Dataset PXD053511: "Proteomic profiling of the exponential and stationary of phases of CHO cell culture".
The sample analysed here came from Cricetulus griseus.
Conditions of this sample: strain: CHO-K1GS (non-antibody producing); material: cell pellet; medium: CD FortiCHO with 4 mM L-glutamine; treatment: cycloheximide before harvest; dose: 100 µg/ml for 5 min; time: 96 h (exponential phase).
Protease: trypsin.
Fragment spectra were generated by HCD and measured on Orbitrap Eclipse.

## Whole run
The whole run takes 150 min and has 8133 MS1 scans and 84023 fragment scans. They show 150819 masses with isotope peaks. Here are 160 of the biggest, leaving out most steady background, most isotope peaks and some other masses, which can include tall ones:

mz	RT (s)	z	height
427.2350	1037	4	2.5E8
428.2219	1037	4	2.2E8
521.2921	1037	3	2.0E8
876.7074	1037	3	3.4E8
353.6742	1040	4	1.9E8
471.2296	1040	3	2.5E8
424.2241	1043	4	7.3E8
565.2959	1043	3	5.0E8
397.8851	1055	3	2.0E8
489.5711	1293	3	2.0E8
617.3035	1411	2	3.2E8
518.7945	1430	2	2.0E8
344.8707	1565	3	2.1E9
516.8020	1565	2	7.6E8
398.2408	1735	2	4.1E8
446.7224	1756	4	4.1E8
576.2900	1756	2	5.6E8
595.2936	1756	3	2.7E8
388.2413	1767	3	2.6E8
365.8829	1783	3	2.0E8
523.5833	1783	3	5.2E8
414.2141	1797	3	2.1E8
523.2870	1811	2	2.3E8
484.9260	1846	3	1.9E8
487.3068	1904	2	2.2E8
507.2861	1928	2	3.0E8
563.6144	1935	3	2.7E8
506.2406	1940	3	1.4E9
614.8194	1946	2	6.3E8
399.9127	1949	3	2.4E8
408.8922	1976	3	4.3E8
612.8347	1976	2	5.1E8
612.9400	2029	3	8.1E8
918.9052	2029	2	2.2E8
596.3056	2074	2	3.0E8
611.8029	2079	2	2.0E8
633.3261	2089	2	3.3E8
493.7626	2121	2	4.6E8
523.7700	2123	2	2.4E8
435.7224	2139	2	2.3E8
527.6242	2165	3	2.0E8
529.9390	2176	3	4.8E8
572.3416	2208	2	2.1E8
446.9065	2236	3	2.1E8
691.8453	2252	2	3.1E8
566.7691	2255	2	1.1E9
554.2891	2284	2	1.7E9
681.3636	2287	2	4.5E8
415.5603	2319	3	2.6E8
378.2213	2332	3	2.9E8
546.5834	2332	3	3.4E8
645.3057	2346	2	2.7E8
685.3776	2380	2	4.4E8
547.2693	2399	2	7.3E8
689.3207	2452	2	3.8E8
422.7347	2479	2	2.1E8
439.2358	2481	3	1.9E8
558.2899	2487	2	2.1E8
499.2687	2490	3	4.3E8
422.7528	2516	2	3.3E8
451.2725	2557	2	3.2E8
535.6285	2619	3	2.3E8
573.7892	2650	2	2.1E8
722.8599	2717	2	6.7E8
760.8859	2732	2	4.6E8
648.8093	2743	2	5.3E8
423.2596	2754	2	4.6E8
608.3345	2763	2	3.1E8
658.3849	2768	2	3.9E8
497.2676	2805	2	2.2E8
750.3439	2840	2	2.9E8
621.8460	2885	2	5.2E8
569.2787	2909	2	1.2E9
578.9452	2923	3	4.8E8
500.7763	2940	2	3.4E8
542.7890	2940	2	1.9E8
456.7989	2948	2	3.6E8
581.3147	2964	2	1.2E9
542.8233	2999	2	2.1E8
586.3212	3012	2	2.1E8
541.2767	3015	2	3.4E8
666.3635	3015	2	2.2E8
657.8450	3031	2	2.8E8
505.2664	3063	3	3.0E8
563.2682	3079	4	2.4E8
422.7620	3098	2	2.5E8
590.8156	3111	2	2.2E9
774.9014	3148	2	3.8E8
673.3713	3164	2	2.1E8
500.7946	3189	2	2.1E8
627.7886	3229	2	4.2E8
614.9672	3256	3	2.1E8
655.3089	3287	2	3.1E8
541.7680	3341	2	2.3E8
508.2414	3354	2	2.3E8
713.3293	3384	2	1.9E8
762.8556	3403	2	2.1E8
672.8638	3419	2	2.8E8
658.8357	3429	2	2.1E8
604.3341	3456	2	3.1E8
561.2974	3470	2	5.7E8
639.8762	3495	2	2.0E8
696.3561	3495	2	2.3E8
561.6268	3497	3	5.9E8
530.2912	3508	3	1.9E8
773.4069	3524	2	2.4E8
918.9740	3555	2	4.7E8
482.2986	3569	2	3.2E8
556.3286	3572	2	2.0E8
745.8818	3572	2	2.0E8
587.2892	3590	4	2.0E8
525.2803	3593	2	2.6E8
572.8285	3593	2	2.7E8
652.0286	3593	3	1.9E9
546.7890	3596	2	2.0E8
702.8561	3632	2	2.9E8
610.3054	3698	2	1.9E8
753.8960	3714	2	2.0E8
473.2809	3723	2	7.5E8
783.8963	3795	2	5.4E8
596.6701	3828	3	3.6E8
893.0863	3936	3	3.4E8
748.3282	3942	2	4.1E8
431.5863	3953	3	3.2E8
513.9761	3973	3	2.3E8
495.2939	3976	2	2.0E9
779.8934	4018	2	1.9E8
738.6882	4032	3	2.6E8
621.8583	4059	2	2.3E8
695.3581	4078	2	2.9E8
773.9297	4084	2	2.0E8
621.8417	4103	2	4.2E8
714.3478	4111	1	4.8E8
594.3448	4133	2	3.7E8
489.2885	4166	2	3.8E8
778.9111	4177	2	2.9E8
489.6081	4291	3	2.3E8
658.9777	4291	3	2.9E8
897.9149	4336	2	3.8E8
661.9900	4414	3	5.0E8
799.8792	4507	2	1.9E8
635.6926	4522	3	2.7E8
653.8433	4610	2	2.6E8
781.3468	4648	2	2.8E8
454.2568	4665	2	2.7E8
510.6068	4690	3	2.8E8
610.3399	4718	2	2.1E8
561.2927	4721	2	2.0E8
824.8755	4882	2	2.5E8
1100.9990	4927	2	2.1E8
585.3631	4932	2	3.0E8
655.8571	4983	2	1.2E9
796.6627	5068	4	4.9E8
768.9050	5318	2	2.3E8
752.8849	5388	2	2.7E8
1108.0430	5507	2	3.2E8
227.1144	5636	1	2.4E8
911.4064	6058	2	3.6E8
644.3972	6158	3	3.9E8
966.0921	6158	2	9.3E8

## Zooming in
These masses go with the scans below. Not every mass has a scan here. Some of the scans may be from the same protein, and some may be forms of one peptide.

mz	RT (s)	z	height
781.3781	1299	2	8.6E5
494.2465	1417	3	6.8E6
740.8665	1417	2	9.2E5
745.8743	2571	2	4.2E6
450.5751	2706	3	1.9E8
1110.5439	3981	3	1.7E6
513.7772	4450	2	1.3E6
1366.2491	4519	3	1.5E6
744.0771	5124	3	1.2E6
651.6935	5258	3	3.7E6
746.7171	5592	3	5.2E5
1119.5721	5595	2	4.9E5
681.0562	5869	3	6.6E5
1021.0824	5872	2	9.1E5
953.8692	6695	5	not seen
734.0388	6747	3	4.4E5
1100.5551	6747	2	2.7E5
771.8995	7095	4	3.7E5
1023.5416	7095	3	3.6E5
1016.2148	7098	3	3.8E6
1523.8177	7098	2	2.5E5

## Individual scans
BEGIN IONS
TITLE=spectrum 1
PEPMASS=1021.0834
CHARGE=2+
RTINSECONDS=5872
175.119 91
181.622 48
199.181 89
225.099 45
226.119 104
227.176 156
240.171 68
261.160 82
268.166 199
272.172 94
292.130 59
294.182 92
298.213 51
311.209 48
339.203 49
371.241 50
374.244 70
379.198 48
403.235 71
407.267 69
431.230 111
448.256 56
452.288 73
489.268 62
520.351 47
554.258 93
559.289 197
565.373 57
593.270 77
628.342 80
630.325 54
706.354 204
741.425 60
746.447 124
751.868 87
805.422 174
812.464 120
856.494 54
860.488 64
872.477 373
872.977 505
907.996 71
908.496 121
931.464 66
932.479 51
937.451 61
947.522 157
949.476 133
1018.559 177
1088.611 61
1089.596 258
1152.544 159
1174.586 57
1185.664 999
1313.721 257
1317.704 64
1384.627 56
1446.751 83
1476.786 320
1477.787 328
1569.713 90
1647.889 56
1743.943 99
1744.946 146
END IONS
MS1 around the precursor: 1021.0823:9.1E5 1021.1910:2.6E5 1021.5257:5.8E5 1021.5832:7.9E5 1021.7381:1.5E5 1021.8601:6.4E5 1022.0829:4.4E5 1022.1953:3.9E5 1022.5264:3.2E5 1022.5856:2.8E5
Candidate: LLAPGIYQPYLAIQEVPR (very high, 99%)
Source protein: T-box transcription factor TBX10 (I79_018154, G3I3Y3)
Marked peaks:
175.12  y1
272.17  y2
371.24  y3
628.34  y5
741.43  y6
812.46  y7
1088.61  y9
1185.66  y10
1313.72  y11
1476.79  y12
1743.94  y15
872.48  y15²⁺
908.00  y16²⁺
227.18  b2
298.21  b3
452.29  b5
565.37  b6
856.49  b8
199.18  a2
226.12  int. APG
268.17  int. PGI
339.20  int. LAPG
431.23  int. PGIY
559.29  int. PGIYQ
872.98  y15²⁺ 13C
908.50  y16²⁺ 13C
1477.79  y12 13C
1744.95  y15 13C

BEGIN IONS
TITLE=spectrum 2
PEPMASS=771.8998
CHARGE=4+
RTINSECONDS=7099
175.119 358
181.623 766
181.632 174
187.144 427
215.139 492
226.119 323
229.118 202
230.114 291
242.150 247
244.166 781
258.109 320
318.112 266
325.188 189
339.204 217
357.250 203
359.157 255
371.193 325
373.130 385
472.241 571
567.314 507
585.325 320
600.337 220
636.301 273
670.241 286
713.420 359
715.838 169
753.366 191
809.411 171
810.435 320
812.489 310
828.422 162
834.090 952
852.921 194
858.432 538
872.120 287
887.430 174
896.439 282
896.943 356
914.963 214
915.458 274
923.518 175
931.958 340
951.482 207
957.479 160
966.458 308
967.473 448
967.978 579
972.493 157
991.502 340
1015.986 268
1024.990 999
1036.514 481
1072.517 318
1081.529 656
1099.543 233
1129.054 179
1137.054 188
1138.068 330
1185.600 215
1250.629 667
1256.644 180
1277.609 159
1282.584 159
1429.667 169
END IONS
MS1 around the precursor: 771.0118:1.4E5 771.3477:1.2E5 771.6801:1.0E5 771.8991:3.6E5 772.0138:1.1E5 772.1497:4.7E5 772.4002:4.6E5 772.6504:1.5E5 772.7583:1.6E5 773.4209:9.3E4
Candidate: unassigned

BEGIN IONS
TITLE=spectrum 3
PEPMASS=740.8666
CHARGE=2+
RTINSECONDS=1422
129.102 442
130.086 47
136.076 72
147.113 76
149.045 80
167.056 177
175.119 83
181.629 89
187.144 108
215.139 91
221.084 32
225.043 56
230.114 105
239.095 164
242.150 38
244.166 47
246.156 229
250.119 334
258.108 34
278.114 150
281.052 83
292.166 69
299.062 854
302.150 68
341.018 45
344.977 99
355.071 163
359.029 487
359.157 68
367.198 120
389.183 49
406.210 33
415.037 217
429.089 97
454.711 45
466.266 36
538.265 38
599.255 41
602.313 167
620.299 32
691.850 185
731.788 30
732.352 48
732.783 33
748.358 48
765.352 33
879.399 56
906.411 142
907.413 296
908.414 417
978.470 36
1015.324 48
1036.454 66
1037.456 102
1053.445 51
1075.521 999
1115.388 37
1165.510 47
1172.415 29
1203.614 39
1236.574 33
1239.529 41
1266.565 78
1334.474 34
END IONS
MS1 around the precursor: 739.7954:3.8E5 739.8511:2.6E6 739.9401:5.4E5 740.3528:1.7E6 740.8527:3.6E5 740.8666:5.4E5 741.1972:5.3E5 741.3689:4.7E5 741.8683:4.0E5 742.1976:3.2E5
Candidate: NYKPVMQTTGDAR (very high, 99%)
Source protein: Neutral cholesterol ester hydrolase 1 (Nceh1, G3H6H1)
Marked peaks:
175.12  y1
246.16  y2
620.30  y6
748.36  y7
879.40  y8
978.47  y9
1075.52  y10
538.27  y10²⁺
1203.61  y11
602.31  y11²⁺
278.11  b2
406.21  b3
389.18  b3-NH3
250.12  a2
732.35  prec-NH3²⁺
136.08  immonium Y

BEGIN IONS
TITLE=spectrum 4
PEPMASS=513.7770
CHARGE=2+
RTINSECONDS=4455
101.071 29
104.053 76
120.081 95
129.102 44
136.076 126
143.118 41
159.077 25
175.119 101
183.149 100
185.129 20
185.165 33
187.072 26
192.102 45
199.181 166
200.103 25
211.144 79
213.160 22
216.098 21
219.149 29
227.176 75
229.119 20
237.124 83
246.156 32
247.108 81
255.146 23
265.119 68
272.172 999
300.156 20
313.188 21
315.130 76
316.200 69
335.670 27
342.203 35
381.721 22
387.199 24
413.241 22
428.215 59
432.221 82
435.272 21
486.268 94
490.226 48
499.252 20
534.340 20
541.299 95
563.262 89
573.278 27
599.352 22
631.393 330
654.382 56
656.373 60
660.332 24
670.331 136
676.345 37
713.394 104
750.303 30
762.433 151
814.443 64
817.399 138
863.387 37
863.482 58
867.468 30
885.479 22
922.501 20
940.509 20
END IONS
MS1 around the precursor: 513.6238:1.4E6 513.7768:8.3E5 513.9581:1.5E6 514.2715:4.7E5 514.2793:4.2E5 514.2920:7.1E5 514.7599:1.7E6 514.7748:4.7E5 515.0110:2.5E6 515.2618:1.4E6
Candidate: YTMPVFLR (very high, 99%)
Source protein: T-box transcription factor TBX10 (I79_018154, G3I3Y3)
Marked peaks:
175.12  y1
435.27  y3
534.34  y4
631.39  y5
316.20  y5²⁺
762.43  y6
381.72  y6²⁺
863.48  y7
265.12  b2
247.11  b2-H2O
237.12  a2
104.05  immonium M
120.08  immonium F
136.08  immonium Y
Apparently also in the isolation window: LLDAQLATGGIVDPR (3+), giving b2 227.18, y2 272.17, b3 342.20, y3 387.20, b4 413.24, y4 486.27, b5 541.30, y5 599.35, b6 654.38, y6 656.37, y7 713.39, y8 814.44, y9 885.48, b10 940.51

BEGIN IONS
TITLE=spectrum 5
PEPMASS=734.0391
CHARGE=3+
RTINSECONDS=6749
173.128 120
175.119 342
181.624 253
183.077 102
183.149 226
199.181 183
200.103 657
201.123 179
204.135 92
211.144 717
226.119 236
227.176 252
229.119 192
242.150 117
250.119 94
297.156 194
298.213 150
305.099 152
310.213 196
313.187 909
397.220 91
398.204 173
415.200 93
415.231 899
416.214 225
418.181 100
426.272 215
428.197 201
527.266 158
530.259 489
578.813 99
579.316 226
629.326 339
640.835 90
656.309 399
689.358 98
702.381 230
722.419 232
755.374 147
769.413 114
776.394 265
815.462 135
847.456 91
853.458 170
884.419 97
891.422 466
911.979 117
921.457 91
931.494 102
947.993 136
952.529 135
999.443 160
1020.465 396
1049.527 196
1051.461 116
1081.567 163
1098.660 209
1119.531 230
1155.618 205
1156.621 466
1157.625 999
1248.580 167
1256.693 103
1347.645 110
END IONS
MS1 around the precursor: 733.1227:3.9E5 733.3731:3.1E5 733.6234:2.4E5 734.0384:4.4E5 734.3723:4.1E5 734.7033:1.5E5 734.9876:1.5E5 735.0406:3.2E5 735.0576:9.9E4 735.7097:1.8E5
Candidate: AQLLPQAMVEVEDFVDPNGK (very high, 99%)
Source protein: Golgi-specific brefeldin A-resistance guanine nucleotide exchange factor 1 (GBF1, Q9R1D7)
Marked peaks:
204.14  y2
415.23  y4
530.26  y5
629.33  y6
776.39  y7
891.42  y8
1020.47  y9
1119.53  y10
1248.58  y11
1347.65  y12
200.10  b2
313.19  b3
426.27  b4
722.42  b7
853.46  b8
952.53  b9
1081.57  b10
397.22  y4-H2O
398.20  y4-NH3
183.08  b2-NH3
183.15  int. LP-CO
199.18  int. LL-CO
201.12  int. VE-CO
211.14  int. LP
226.12  int. PQ
227.18  int. LL
229.12  int. VE
242.15  int. QL
297.16  int. PQA
428.20  int. PQAM
527.27  int. PQAMV
656.31  int. PQAMVE

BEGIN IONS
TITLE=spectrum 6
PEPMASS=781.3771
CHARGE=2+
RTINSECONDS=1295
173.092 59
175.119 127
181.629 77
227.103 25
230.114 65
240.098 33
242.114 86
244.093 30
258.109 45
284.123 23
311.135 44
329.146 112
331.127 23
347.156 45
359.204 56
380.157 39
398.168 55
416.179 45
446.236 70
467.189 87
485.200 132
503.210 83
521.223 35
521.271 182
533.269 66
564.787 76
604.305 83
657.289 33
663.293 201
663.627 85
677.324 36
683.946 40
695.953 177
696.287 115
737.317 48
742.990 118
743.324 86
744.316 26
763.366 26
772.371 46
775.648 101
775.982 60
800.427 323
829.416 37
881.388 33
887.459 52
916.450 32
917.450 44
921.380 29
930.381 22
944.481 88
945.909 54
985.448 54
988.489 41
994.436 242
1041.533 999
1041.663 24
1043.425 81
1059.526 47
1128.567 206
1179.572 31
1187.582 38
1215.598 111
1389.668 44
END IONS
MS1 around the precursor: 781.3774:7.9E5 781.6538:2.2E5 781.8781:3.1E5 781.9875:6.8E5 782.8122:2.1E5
Candidate: ATSSSSPGSPVASSPSR (very high, 99%)
Source protein: Golgi-specific brefeldin A-resistance guanine nucleotide exchange factor 1 (GBF1, Q9R1D7)
Marked peaks:
175.12  y1
359.20  y3
446.24  y4
533.27  y5
604.31  y6
800.43  y8
887.46  y9
944.48  y10
1041.53  y11
521.27  y11²⁺
1128.57  y12
564.79  y12²⁺
1215.60  y13
1389.67  y15
173.09  b2
347.16  b4
521.22  b6
242.11  b3-H2O
329.15  b4-H2O
416.18  b5-H2O
503.21  b6-H2O
657.29  b8-H2O
744.32  b9-H2O
772.37  prec-H2O²⁺

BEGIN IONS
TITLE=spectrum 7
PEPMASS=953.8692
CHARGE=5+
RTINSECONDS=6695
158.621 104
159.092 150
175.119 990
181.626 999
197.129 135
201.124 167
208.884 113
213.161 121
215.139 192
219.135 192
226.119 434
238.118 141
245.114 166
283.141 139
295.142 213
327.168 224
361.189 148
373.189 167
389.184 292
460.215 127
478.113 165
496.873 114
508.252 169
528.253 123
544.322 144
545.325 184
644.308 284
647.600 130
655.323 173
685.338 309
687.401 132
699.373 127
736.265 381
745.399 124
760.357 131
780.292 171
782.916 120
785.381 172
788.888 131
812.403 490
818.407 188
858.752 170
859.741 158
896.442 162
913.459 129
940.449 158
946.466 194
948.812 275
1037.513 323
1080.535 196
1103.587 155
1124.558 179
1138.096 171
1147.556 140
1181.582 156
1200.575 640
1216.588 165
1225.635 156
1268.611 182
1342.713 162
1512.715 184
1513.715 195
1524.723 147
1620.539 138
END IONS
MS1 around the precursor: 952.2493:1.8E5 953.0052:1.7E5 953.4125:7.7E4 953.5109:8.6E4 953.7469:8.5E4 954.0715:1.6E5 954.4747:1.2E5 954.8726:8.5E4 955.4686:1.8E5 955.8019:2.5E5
Candidate: no reliable match

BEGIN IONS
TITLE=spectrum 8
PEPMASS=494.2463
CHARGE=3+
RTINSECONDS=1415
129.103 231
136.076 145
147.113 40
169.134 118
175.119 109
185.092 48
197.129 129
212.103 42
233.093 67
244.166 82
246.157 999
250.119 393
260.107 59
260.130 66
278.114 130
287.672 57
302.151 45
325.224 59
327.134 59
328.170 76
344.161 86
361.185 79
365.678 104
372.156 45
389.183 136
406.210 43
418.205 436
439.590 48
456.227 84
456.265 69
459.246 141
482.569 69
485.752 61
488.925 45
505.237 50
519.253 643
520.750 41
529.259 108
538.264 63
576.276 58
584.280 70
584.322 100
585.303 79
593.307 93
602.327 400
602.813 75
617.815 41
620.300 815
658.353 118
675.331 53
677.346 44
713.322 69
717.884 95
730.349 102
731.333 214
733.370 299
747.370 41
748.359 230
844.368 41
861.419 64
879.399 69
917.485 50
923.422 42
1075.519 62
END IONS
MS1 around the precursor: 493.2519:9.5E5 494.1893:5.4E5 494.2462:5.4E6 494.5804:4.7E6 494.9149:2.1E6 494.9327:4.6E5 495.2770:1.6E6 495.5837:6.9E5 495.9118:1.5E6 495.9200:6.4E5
The same neutral mass as scan 3, at another charge and at about the same time. The peaks in common include that scan's b3, y1, y2, y6, y7, y8, y10 and y10²⁺.
Candidate: NYKPVMQTTGDAR (very high, 99%)
Source protein: Neutral cholesterol ester hydrolase 1 (Nceh1, G3H6H1)
Marked peaks:
175.12  y1
246.16  y2
361.19  y3
418.21  y4
519.25  y5
260.13  y5²⁺
620.30  y6
748.36  y7
879.40  y8
1075.52  y10
538.26  y10²⁺
278.11  b2
406.21  b3
602.33  b5
733.37  b6
344.16  y3-NH3
730.35  y7-H2O
731.33  y7-NH3
365.68  y7-H2O²⁺
529.26  y10-H2O²⁺
593.31  y11-H2O²⁺
675.33  y12-NH3²⁺
260.11  b2-H2O
389.18  b3-NH3
584.32  b5-H2O
585.30  b5-NH3
250.12  a2
169.13  int. PV-CO
197.13  int. PV
325.22  int. KPV
328.17  int. PVM
456.23  int. PVMQ
456.27  int. KPVM
136.08  immonium Y

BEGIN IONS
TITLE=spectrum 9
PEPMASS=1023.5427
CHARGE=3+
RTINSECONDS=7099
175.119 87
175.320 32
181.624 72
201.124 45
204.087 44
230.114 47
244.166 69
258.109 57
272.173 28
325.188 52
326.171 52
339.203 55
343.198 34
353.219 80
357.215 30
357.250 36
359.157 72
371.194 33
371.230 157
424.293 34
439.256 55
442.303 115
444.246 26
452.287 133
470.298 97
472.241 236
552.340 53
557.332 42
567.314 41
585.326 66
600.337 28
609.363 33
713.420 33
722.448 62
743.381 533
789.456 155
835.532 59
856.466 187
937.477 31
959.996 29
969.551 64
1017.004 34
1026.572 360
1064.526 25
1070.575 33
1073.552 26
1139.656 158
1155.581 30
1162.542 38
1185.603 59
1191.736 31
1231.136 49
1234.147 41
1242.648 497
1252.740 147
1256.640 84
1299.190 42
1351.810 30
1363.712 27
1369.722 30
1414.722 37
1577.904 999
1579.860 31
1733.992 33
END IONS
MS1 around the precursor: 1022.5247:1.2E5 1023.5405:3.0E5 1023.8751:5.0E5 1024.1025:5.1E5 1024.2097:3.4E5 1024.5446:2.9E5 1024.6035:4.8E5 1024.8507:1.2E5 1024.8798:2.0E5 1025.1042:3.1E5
Candidate: ITQEIPQLLDAASSPLIADEEVLQDLPK and a sodium ion in place of a proton (+21.982 Da), position not fixed by the fragments (high, 90%)
Source protein: Neutral cholesterol ester hydrolase 1 (Nceh1, G3H6H1)
Marked peaks:
244.17  y2
357.25  y3
600.34  y5
713.42  y6
357.22  y6²⁺
1070.58  y9
1185.60  y10
1256.64  y11
1369.72  y12
1579.86  y14
1017.00  y19²⁺
1073.55  y20²⁺
1242.65  y23²⁺
1299.19  y24²⁺
1363.71  y25²⁺
343.20  b3
472.24  b4
585.33  b5
325.19  b3-H2O
326.17  b3-NH3
567.31  b5-H2O
444.25  a4
557.33  a5
230.11  int. AAS
339.20  int. IPQ
359.16  int. TQE
371.19  int. QEI
452.29  int. IPQL

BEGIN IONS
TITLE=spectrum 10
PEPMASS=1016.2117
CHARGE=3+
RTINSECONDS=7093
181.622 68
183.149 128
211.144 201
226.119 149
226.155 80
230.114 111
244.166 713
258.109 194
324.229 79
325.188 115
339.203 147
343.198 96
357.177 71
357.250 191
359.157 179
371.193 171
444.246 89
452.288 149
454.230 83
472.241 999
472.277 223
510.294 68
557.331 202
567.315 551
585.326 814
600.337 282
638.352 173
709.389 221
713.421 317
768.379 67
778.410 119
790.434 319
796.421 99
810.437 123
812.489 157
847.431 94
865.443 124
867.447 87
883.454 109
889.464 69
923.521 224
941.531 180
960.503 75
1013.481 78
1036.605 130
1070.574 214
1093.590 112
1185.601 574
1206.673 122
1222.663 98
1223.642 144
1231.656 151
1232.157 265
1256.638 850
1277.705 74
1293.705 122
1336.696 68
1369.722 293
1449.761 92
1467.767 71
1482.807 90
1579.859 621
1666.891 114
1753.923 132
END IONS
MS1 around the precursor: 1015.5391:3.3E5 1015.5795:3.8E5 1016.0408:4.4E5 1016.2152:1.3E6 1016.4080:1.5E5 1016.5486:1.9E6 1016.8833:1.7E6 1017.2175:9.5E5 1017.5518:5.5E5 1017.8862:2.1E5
Compared with scan 9, the neutral mass is about 21.99 Da lighter. Shared peaks include that scan's y3, y5, y6, y9, y10, y11, y12 and y14. Shifted by that mass, divided by the ion's charge: scan 9's y23²⁺ to 1231.66.
Candidate: ITQEIPQLLDAASSPLIADEEVLQDLPK (very high, 99%)
Source protein: Neutral cholesterol ester hydrolase 1 (Nceh1, G3H6H1)
Marked peaks:
244.17  y2
357.25  y3
472.28  y4
600.34  y5
713.42  y6
812.49  y7
941.53  y8
1070.57  y9
1185.60  y10
1256.64  y11
1369.72  y12
1482.81  y13
1579.86  y14
790.43  y14²⁺
1666.89  y15
1753.92  y16
1231.66  y23²⁺
343.20  b3
472.24  b4
585.33  b5
810.44  b7
923.52  b8
1036.61  b9
1222.66  b11
1293.71  b12
1467.77  b14
226.16  y2-H2O
325.19  b3-H2O
454.23  b4-H2O
567.32  b5-H2O
1449.76  b14-H2O
444.25  a4
557.33  a5
183.15  int. IP-CO
211.14  int. IP
226.12  int. PQ
230.11  int. TQ
258.11  int. QE
324.23  int. PLI
339.20  int. IPQ
357.18  int. LQD
359.16  int. TQE
371.19  int. QEI
452.29  int. IPQL
510.29  int. PLIAD
638.35  int. PQLLDA
1232.16  y23²⁺ 13C

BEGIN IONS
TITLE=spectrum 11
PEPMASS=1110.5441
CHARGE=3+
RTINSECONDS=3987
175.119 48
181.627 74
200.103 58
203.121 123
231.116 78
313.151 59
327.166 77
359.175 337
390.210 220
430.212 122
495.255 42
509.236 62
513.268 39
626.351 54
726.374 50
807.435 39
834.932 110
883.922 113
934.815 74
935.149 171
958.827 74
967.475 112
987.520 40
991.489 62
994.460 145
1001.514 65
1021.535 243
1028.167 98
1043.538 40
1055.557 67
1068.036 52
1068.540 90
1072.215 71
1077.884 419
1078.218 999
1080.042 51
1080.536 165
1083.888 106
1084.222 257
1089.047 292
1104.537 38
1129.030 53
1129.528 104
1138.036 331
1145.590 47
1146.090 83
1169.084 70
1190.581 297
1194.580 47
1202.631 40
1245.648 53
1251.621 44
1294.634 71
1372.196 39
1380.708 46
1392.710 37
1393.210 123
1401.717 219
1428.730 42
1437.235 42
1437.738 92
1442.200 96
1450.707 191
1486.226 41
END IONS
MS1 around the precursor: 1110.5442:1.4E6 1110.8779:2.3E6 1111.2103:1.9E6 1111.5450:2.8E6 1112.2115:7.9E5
Candidate: no peptide assigned

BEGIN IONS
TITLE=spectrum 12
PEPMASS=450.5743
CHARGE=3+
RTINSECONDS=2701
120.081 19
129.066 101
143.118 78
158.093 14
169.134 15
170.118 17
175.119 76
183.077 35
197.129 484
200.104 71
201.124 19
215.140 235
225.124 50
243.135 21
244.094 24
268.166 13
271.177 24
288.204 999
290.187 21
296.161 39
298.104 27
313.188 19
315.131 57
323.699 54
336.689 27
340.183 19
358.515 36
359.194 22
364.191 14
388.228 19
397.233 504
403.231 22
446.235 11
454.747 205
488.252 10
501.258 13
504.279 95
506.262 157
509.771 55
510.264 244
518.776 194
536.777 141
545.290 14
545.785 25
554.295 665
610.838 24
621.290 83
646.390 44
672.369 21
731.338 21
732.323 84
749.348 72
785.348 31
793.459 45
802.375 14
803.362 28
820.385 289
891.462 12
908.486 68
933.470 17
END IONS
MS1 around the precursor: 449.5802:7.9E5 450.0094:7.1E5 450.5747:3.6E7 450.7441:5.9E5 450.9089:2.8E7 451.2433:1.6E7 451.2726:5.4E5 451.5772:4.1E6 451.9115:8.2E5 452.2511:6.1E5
Candidate: no confident match

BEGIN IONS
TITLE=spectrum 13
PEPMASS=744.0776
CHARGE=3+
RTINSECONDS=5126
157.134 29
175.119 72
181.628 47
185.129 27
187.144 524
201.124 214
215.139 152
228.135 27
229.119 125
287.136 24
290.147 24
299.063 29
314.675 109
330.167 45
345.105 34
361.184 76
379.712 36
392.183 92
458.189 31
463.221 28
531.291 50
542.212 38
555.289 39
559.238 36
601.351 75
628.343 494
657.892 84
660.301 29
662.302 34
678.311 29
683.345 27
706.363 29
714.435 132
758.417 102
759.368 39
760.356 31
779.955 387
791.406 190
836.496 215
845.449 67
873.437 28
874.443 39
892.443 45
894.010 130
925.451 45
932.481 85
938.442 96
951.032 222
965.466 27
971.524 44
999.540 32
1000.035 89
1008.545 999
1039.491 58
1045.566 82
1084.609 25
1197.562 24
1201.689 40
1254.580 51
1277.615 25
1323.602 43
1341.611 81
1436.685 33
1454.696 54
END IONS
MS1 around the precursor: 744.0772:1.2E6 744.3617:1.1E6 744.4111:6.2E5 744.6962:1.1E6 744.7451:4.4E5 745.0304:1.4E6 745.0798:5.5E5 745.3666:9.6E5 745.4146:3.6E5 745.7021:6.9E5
Candidate: TLDNDIMLIKLASP(+15.99)VTLNSR (high, 85%)
Source protein: trypsin (I79_011403, G3HL18)
Marked peaks:
175.12  y1
1201.69  y11
601.35  y11²⁺
657.89  y12²⁺
714.44  y13²⁺
779.96  y14²⁺
836.50  y15²⁺
894.01  y16²⁺
951.03  y17²⁺
1008.55  y18²⁺
215.14  b2
330.17  b3
559.24  b5
999.54  y18-H2O²⁺
1000.04  y18-NH3²⁺
542.21  b5-NH3
187.14  a2
157.13  int. LA-CO
185.13  int. LA
201.12  int. VT
228.14  int. LN
345.11  int. DND
458.19  int. LDND
Apparently also in the isolation window: DLYANTVLSGGTTM(+15.99)YPGIADR (3+), giving b2 229.12, y2 290.15, y3 361.18, b3 392.18, b4 463.22, y5 531.29, y6 628.34, b6 678.31, y7 791.41, y8 938.44, y9 1039.49, y11 1197.56, y12 1254.58, y13 1341.61, y14 1454.70

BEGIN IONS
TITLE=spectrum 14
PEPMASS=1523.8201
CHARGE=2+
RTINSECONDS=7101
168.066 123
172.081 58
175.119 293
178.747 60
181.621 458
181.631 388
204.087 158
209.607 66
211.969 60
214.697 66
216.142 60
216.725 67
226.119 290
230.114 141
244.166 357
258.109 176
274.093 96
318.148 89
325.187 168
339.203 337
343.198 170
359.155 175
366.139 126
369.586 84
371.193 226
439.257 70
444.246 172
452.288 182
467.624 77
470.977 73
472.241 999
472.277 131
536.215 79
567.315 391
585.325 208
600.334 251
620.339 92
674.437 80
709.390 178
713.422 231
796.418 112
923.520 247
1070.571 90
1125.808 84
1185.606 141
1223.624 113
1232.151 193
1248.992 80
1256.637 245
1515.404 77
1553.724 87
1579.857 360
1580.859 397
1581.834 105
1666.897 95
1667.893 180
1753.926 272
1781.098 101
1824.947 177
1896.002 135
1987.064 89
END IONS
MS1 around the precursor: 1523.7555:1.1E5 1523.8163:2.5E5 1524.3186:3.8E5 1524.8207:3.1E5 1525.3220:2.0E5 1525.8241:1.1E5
Same neutral mass as scan 10, at another charge and at about the same time. Shared peaks include that scan's y5, y6, y9, y10, y11, y14, y15 and y16.
Candidate: ITQEIPQLLDAASSPLIADEEVLQDLPK (very high, 99%)
Source protein: Neutral cholesterol ester hydrolase 1 (Nceh1, G3H6H1)
Marked peaks:
244.17  y2
472.28  y4
600.33  y5
713.42  y6
1070.57  y9
1185.61  y10
1256.64  y11
1579.86  y14
1666.90  y15
1753.93  y16
1824.95  y17
1896.00  y18
343.20  b3
472.24  b4
585.33  b5
923.52  b8
325.19  b3-H2O
567.32  b5-H2O
444.25  a4
226.12  int. PQ
230.11  int. TQ
258.11  int. QE
339.20  int. IPQ
359.16  int. TQE
371.19  int. QEI
452.29  int. IPQL
1580.86  y14 13C
1667.89  y15 13C

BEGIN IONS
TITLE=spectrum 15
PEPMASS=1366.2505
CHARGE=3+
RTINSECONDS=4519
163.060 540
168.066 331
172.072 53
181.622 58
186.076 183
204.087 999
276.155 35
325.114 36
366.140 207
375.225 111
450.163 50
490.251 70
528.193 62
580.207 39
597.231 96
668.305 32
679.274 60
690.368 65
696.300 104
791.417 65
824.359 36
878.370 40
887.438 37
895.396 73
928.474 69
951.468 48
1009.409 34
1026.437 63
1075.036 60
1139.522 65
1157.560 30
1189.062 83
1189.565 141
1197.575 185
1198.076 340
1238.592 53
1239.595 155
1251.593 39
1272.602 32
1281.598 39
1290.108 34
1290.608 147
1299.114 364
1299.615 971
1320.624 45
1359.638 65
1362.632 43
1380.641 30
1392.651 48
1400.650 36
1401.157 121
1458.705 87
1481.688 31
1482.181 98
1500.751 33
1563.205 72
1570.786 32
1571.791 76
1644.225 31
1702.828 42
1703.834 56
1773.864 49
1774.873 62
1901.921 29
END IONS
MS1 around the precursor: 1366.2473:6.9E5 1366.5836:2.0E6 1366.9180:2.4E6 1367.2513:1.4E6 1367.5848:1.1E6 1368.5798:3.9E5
Candidate: GNYDFVQAMIVNN(+1702.58)HTSLDVEK (high, 90%)
Source protein: Neutral cholesterol ester hydrolase 1 (Nceh1, G3H6H1)
Marked peaks:
276.16  y2
375.23  y3
490.25  y4
690.37  y6
791.42  y7
928.47  y8
1570.79  y14
172.07  b2
450.16  b4
597.23  b5
696.30  b6
824.36  b7
895.40  b8
1026.44  b9
1139.52  b10
1238.59  b11
580.21  b5-NH3
679.27  b6-NH3
878.37  b8-NH3
1009.41  b9-NH3
668.31  a6
168.07  ox HexNAc-2H2O
186.08  ox HexNAc-H2O
204.09  ox HexNAc
366.14  ox HexHexNAc
528.19  ox Hex2HexNAc
1197.58  Y0²⁺
1299.11  Y1²⁺
1400.65  Y2²⁺
1481.69  Y3²⁺
1198.08  Y0²⁺ 13C
1299.62  Y1²⁺ 13C
1482.18  Y3²⁺ 13C

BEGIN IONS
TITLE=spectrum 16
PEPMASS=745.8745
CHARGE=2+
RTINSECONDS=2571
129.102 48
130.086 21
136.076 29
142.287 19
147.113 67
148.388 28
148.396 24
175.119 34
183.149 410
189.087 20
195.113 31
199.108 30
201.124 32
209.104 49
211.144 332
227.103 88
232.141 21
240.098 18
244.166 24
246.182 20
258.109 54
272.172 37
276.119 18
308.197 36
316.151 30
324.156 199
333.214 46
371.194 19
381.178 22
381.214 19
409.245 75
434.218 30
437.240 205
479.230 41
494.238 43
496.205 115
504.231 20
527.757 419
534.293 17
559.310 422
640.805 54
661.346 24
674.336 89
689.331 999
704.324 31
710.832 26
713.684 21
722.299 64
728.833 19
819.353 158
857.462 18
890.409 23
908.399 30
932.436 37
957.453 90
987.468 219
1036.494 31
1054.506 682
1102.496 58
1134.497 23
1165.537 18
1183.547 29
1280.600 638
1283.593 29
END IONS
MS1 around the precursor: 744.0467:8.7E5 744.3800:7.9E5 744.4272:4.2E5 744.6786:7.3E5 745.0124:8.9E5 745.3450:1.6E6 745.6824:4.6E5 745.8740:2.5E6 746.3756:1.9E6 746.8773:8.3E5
Candidate: LPPEPPADDPESVK (very high, 99%)
Source protein: FAS-associated factor 2 (Faf2, A0A8C2MED2)
Marked peaks:
147.11  y1
246.18  y2
333.21  y3
559.31  y5
674.34  y6
957.45  y9
479.23  y9²⁺
1054.51  y10
527.76  y10²⁺
1183.55  y11
1280.60  y12
640.81  y12²⁺
689.33  y13²⁺
211.14  b2
308.20  b3
437.24  b4
534.29  b5
932.44  b9
129.10  y1-H2O
130.09  y1-NH3
1036.49  y10-H2O
1165.54  y11-H2O
183.15  a2
409.25  a4
195.11  int. PP
199.11  int. PE-CO
227.10  int. PE
316.15  int. ESV
324.16  int. PPE
381.18  int. PPAD
496.21  int. PPADD
Apparently also in the isolation window: TSSLDPNDQVAMGR (2+), giving y1 175.12, b2 189.09, y2 232.14, b3 276.12, y4 434.22, b5 504.23, y6 661.35, y9 987.47, y10 1102.50

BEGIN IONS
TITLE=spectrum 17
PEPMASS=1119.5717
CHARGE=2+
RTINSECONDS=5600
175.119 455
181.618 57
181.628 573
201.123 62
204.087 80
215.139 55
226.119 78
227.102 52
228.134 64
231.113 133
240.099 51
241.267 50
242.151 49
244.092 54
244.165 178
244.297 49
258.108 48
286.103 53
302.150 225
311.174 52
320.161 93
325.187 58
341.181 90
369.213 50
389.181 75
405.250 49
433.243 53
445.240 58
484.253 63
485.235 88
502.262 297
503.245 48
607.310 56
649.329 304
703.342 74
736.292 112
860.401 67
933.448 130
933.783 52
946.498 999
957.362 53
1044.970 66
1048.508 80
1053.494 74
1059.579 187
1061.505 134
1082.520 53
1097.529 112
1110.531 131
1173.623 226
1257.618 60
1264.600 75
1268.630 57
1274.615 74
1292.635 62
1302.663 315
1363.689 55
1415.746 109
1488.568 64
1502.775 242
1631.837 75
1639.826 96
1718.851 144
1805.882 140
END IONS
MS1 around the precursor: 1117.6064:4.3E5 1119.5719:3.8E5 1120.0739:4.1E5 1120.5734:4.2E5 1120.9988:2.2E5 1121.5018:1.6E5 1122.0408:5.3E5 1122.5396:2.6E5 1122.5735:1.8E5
Candidate: FTALSSESIENLPTVFGSNPK (very high, 99%)
Source protein: Golgi-specific brefeldin A-resistance guanine nucleotide exchange factor 1 (GBF1, Q9R1D7)
Marked peaks:
244.17  y2
445.24  y4
502.26  y5
649.33  y6
946.50  y9
1059.58  y10
1173.62  y11
1302.66  y12
1415.75  y13
1502.78  y14
1631.84  y15
1718.85  y16
1805.88  y17
320.16  b3
433.24  b4
607.31  b6
1292.64  b12
341.18  y3-NH3
484.25  y5-H2O
485.24  y5-NH3
231.11  b2-H2O
302.15  b3-H2O
1274.62  b12-H2O
405.25  a4
201.12  int. LS
228.13  int. NL
244.09  int. EN
325.19  int. NLP

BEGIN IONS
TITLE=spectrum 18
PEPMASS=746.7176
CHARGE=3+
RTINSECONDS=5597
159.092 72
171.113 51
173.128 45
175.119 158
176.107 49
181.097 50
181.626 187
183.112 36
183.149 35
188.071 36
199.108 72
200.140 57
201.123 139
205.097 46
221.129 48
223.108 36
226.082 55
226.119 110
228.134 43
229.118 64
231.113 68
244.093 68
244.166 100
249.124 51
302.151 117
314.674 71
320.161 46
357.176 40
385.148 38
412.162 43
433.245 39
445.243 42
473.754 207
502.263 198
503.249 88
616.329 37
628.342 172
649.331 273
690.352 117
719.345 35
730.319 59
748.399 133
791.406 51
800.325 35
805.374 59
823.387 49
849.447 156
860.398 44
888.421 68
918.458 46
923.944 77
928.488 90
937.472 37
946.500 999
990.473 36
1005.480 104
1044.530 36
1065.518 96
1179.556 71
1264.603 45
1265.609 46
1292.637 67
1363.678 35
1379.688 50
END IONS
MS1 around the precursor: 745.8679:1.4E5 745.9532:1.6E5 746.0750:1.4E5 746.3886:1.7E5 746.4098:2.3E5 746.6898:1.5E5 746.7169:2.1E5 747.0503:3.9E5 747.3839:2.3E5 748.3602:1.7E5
The same neutral mass as scan 17, at another charge and at about the same time. The peaks in common include that scan's b3, b4, b12, y2, y4, y5, y6 and y9.
Candidate: FTALSSESIENLPTVFGSNPK (very high, 99%)
Source protein: Golgi-specific brefeldin A-resistance guanine nucleotide exchange factor 1 (GBF1, Q9R1D7)
Marked peaks:
244.17  y2
445.24  y4
502.26  y5
649.33  y6
748.40  y7
849.45  y8
946.50  y9
473.75  y9²⁺
249.12  b2
320.16  b3
433.25  b4
823.39  b8
1065.52  b10
1179.56  b11
1292.64  b12
928.49  y9-H2O
231.11  b2-H2O
302.15  b3-H2O
805.37  b8-H2O
918.46  b9-H2O
221.13  a2
171.11  int. PT-CO
173.13  int. LS-CO
181.10  int. PT-H2O
183.11  int. LS-H2O
199.11  int. PT
200.14  int. NL-CO
201.12  int. LS
205.10  int. FG
226.08  int. EN-H2O
228.13  int. NL
244.09  int. EN
357.18  int. IEN

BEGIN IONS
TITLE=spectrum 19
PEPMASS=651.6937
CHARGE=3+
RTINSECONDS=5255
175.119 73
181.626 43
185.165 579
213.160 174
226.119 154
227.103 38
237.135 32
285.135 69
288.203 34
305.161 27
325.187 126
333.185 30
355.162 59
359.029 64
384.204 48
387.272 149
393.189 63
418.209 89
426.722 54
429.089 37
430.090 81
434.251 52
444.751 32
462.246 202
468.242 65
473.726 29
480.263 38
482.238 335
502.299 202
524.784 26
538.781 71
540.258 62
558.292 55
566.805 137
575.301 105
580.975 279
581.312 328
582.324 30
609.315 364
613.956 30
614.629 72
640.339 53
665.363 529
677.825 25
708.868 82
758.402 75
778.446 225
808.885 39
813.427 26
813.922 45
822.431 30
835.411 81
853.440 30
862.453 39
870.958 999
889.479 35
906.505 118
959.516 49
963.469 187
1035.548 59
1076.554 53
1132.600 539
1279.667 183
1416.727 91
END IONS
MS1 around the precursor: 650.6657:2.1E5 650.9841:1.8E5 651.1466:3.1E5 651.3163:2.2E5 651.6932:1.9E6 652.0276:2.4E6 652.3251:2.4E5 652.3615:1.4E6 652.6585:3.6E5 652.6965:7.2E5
Candidate: LVPQVHFPEQIYDVIR (very high, 99%)
Source protein: Neutral cholesterol ester hydrolase 1 (Nceh1, G3H6H1)
Marked peaks:
175.12  y1
288.20  y2
387.27  y3
502.30  y4
665.36  y5
333.19  y5²⁺
778.45  y6
906.51  y7
1035.55  y8
1132.60  y9
566.81  y9²⁺
1279.67  y10
640.34  y10²⁺
1416.73  y11
708.87  y11²⁺
758.40  y12²⁺
822.43  y13²⁺
870.96  y14²⁺
580.98  y14³⁺
213.16  b2
889.48  y7-NH3
444.75  y7-H2O²⁺
558.29  y9-NH3²⁺
813.43  y13-H2O²⁺
813.92  y13-NH3²⁺
185.17  a2
226.12  int. PQ
227.10  int. PE
237.14  int. VH
285.14  int. HF
325.19  int. VPQ
355.16  int. PEQ
384.20  int. VHF
462.25  int. PQVH
468.24  int. PEQI
609.32  int. PQVHF
581.31  y14³⁺ 13C

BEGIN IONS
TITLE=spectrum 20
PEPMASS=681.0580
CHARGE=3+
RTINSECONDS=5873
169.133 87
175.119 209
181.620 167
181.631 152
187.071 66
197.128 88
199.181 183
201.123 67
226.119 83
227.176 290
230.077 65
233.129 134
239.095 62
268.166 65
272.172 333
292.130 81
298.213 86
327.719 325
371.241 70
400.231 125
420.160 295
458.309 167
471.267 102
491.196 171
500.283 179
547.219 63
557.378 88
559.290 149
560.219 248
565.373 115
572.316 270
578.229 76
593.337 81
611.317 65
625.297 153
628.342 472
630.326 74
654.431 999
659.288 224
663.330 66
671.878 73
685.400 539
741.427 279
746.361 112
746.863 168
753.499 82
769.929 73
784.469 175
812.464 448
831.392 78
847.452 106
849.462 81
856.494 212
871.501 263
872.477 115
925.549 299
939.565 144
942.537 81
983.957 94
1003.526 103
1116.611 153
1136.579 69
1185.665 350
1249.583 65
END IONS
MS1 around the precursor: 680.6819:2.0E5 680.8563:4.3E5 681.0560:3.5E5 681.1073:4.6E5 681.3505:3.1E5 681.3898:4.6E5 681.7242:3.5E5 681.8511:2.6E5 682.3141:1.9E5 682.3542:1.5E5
The same neutral mass as scan 1, in a different charge state and at about the same time. Recurring here: scan 1's y1, y2, y3, y5, y6, y7, y10 and y15²⁺.
Candidate: LLAPGIYQPYLAIQEVPR (very high, 99%)
Source protein: T-box transcription factor TBX10 (I79_018154, G3I3Y3)
Marked peaks:
175.12  y1
272.17  y2
371.24  y3
500.28  y4
628.34  y5
741.43  y6
812.46  y7
925.55  y8
1185.67  y10
593.34  y10²⁺
872.48  y15²⁺
227.18  b2
298.21  b3
565.37  b6
856.49  b8
1116.61  b10
611.32  y5-NH3
199.18  a2
226.12  int. APG
268.17  int. PGI
559.29  int. PGIYQ
Apparently also in the isolation window: KTFSHELSDFGLESTTGEVPVVAIR (4+), giving y4 458.31, y5 557.38, y6 654.43, y7 753.50, y9 939.57, b11 1249.58

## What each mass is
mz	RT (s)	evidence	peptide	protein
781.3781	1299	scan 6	ATSSSSPGSPVASSPSR	GBF1
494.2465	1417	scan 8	NYKPVMQTTGDAR	Nceh1
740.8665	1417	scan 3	NYKPVMQTTGDAR	Nceh1
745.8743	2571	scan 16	LPPEPPADDPESVK	Faf2
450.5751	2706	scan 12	not assigned	-
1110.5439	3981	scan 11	not assigned	-
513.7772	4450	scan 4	YTMPVFLR	T-box transcription factor TBX10 (G3I3Y3)
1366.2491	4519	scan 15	GNYDFVQAMIVNN(+1702.58)HTSLDVEK	Nceh1
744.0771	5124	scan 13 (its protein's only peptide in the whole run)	TLDNDIMLIKLASP(+15.99)VTLNSR	trypsin (G3HL18) (rests on one peptide)
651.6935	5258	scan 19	LVPQVHFPEQIYDVIR	Nceh1
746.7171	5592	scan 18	FTALSSESIENLPTVFGSNPK	GBF1
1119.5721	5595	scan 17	FTALSSESIENLPTVFGSNPK	GBF1
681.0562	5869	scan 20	LLAPGIYQPYLAIQEVPR	T-box transcription factor TBX10 (G3I3Y3)
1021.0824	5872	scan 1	LLAPGIYQPYLAIQEVPR	T-box transcription factor TBX10 (G3I3Y3)
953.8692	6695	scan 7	not assigned	-
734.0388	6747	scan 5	AQLLPQAMVEVEDFVDPNGK	GBF1
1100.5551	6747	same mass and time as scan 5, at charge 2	AQLLPQAMVEVEDFVDPNGK	GBF1
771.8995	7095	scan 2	not assigned	-
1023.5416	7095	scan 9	ITQEIPQLLDAASSPLIADEEVLQDLPK + a sodium ion in place of a proton (+21.982 Da) (site open)	Nceh1
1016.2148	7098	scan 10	ITQEIPQLLDAASSPLIADEEVLQDLPK	Nceh1
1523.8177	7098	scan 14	ITQEIPQLLDAASSPLIADEEVLQDLPK	Nceh1

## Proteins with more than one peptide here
- Scans 1, 4 and 20: 2 peptides of T-box transcription factor TBX10 (I79_018154, G3I3Y3). These scans cover residues 390-397 and 416-433 of its 434 residues.
- Scans 3, 8, 9, 10, 14, 15 and 19: 4 peptides of Neutral cholesterol ester hydrolase 1 (Nceh1, G3H6H1). These scans cover residues 149-164, 258-278 and 299-339 of its 408 residues.
- Scans 5, 6, 17 and 18: 3 peptides of Golgi-specific brefeldin A-resistance guanine nucleotide exchange factor 1 (GBF1, Q9R1D7). These scans cover residues 982-1002, 1038-1057 and 1773-1789 of its 1856 residues.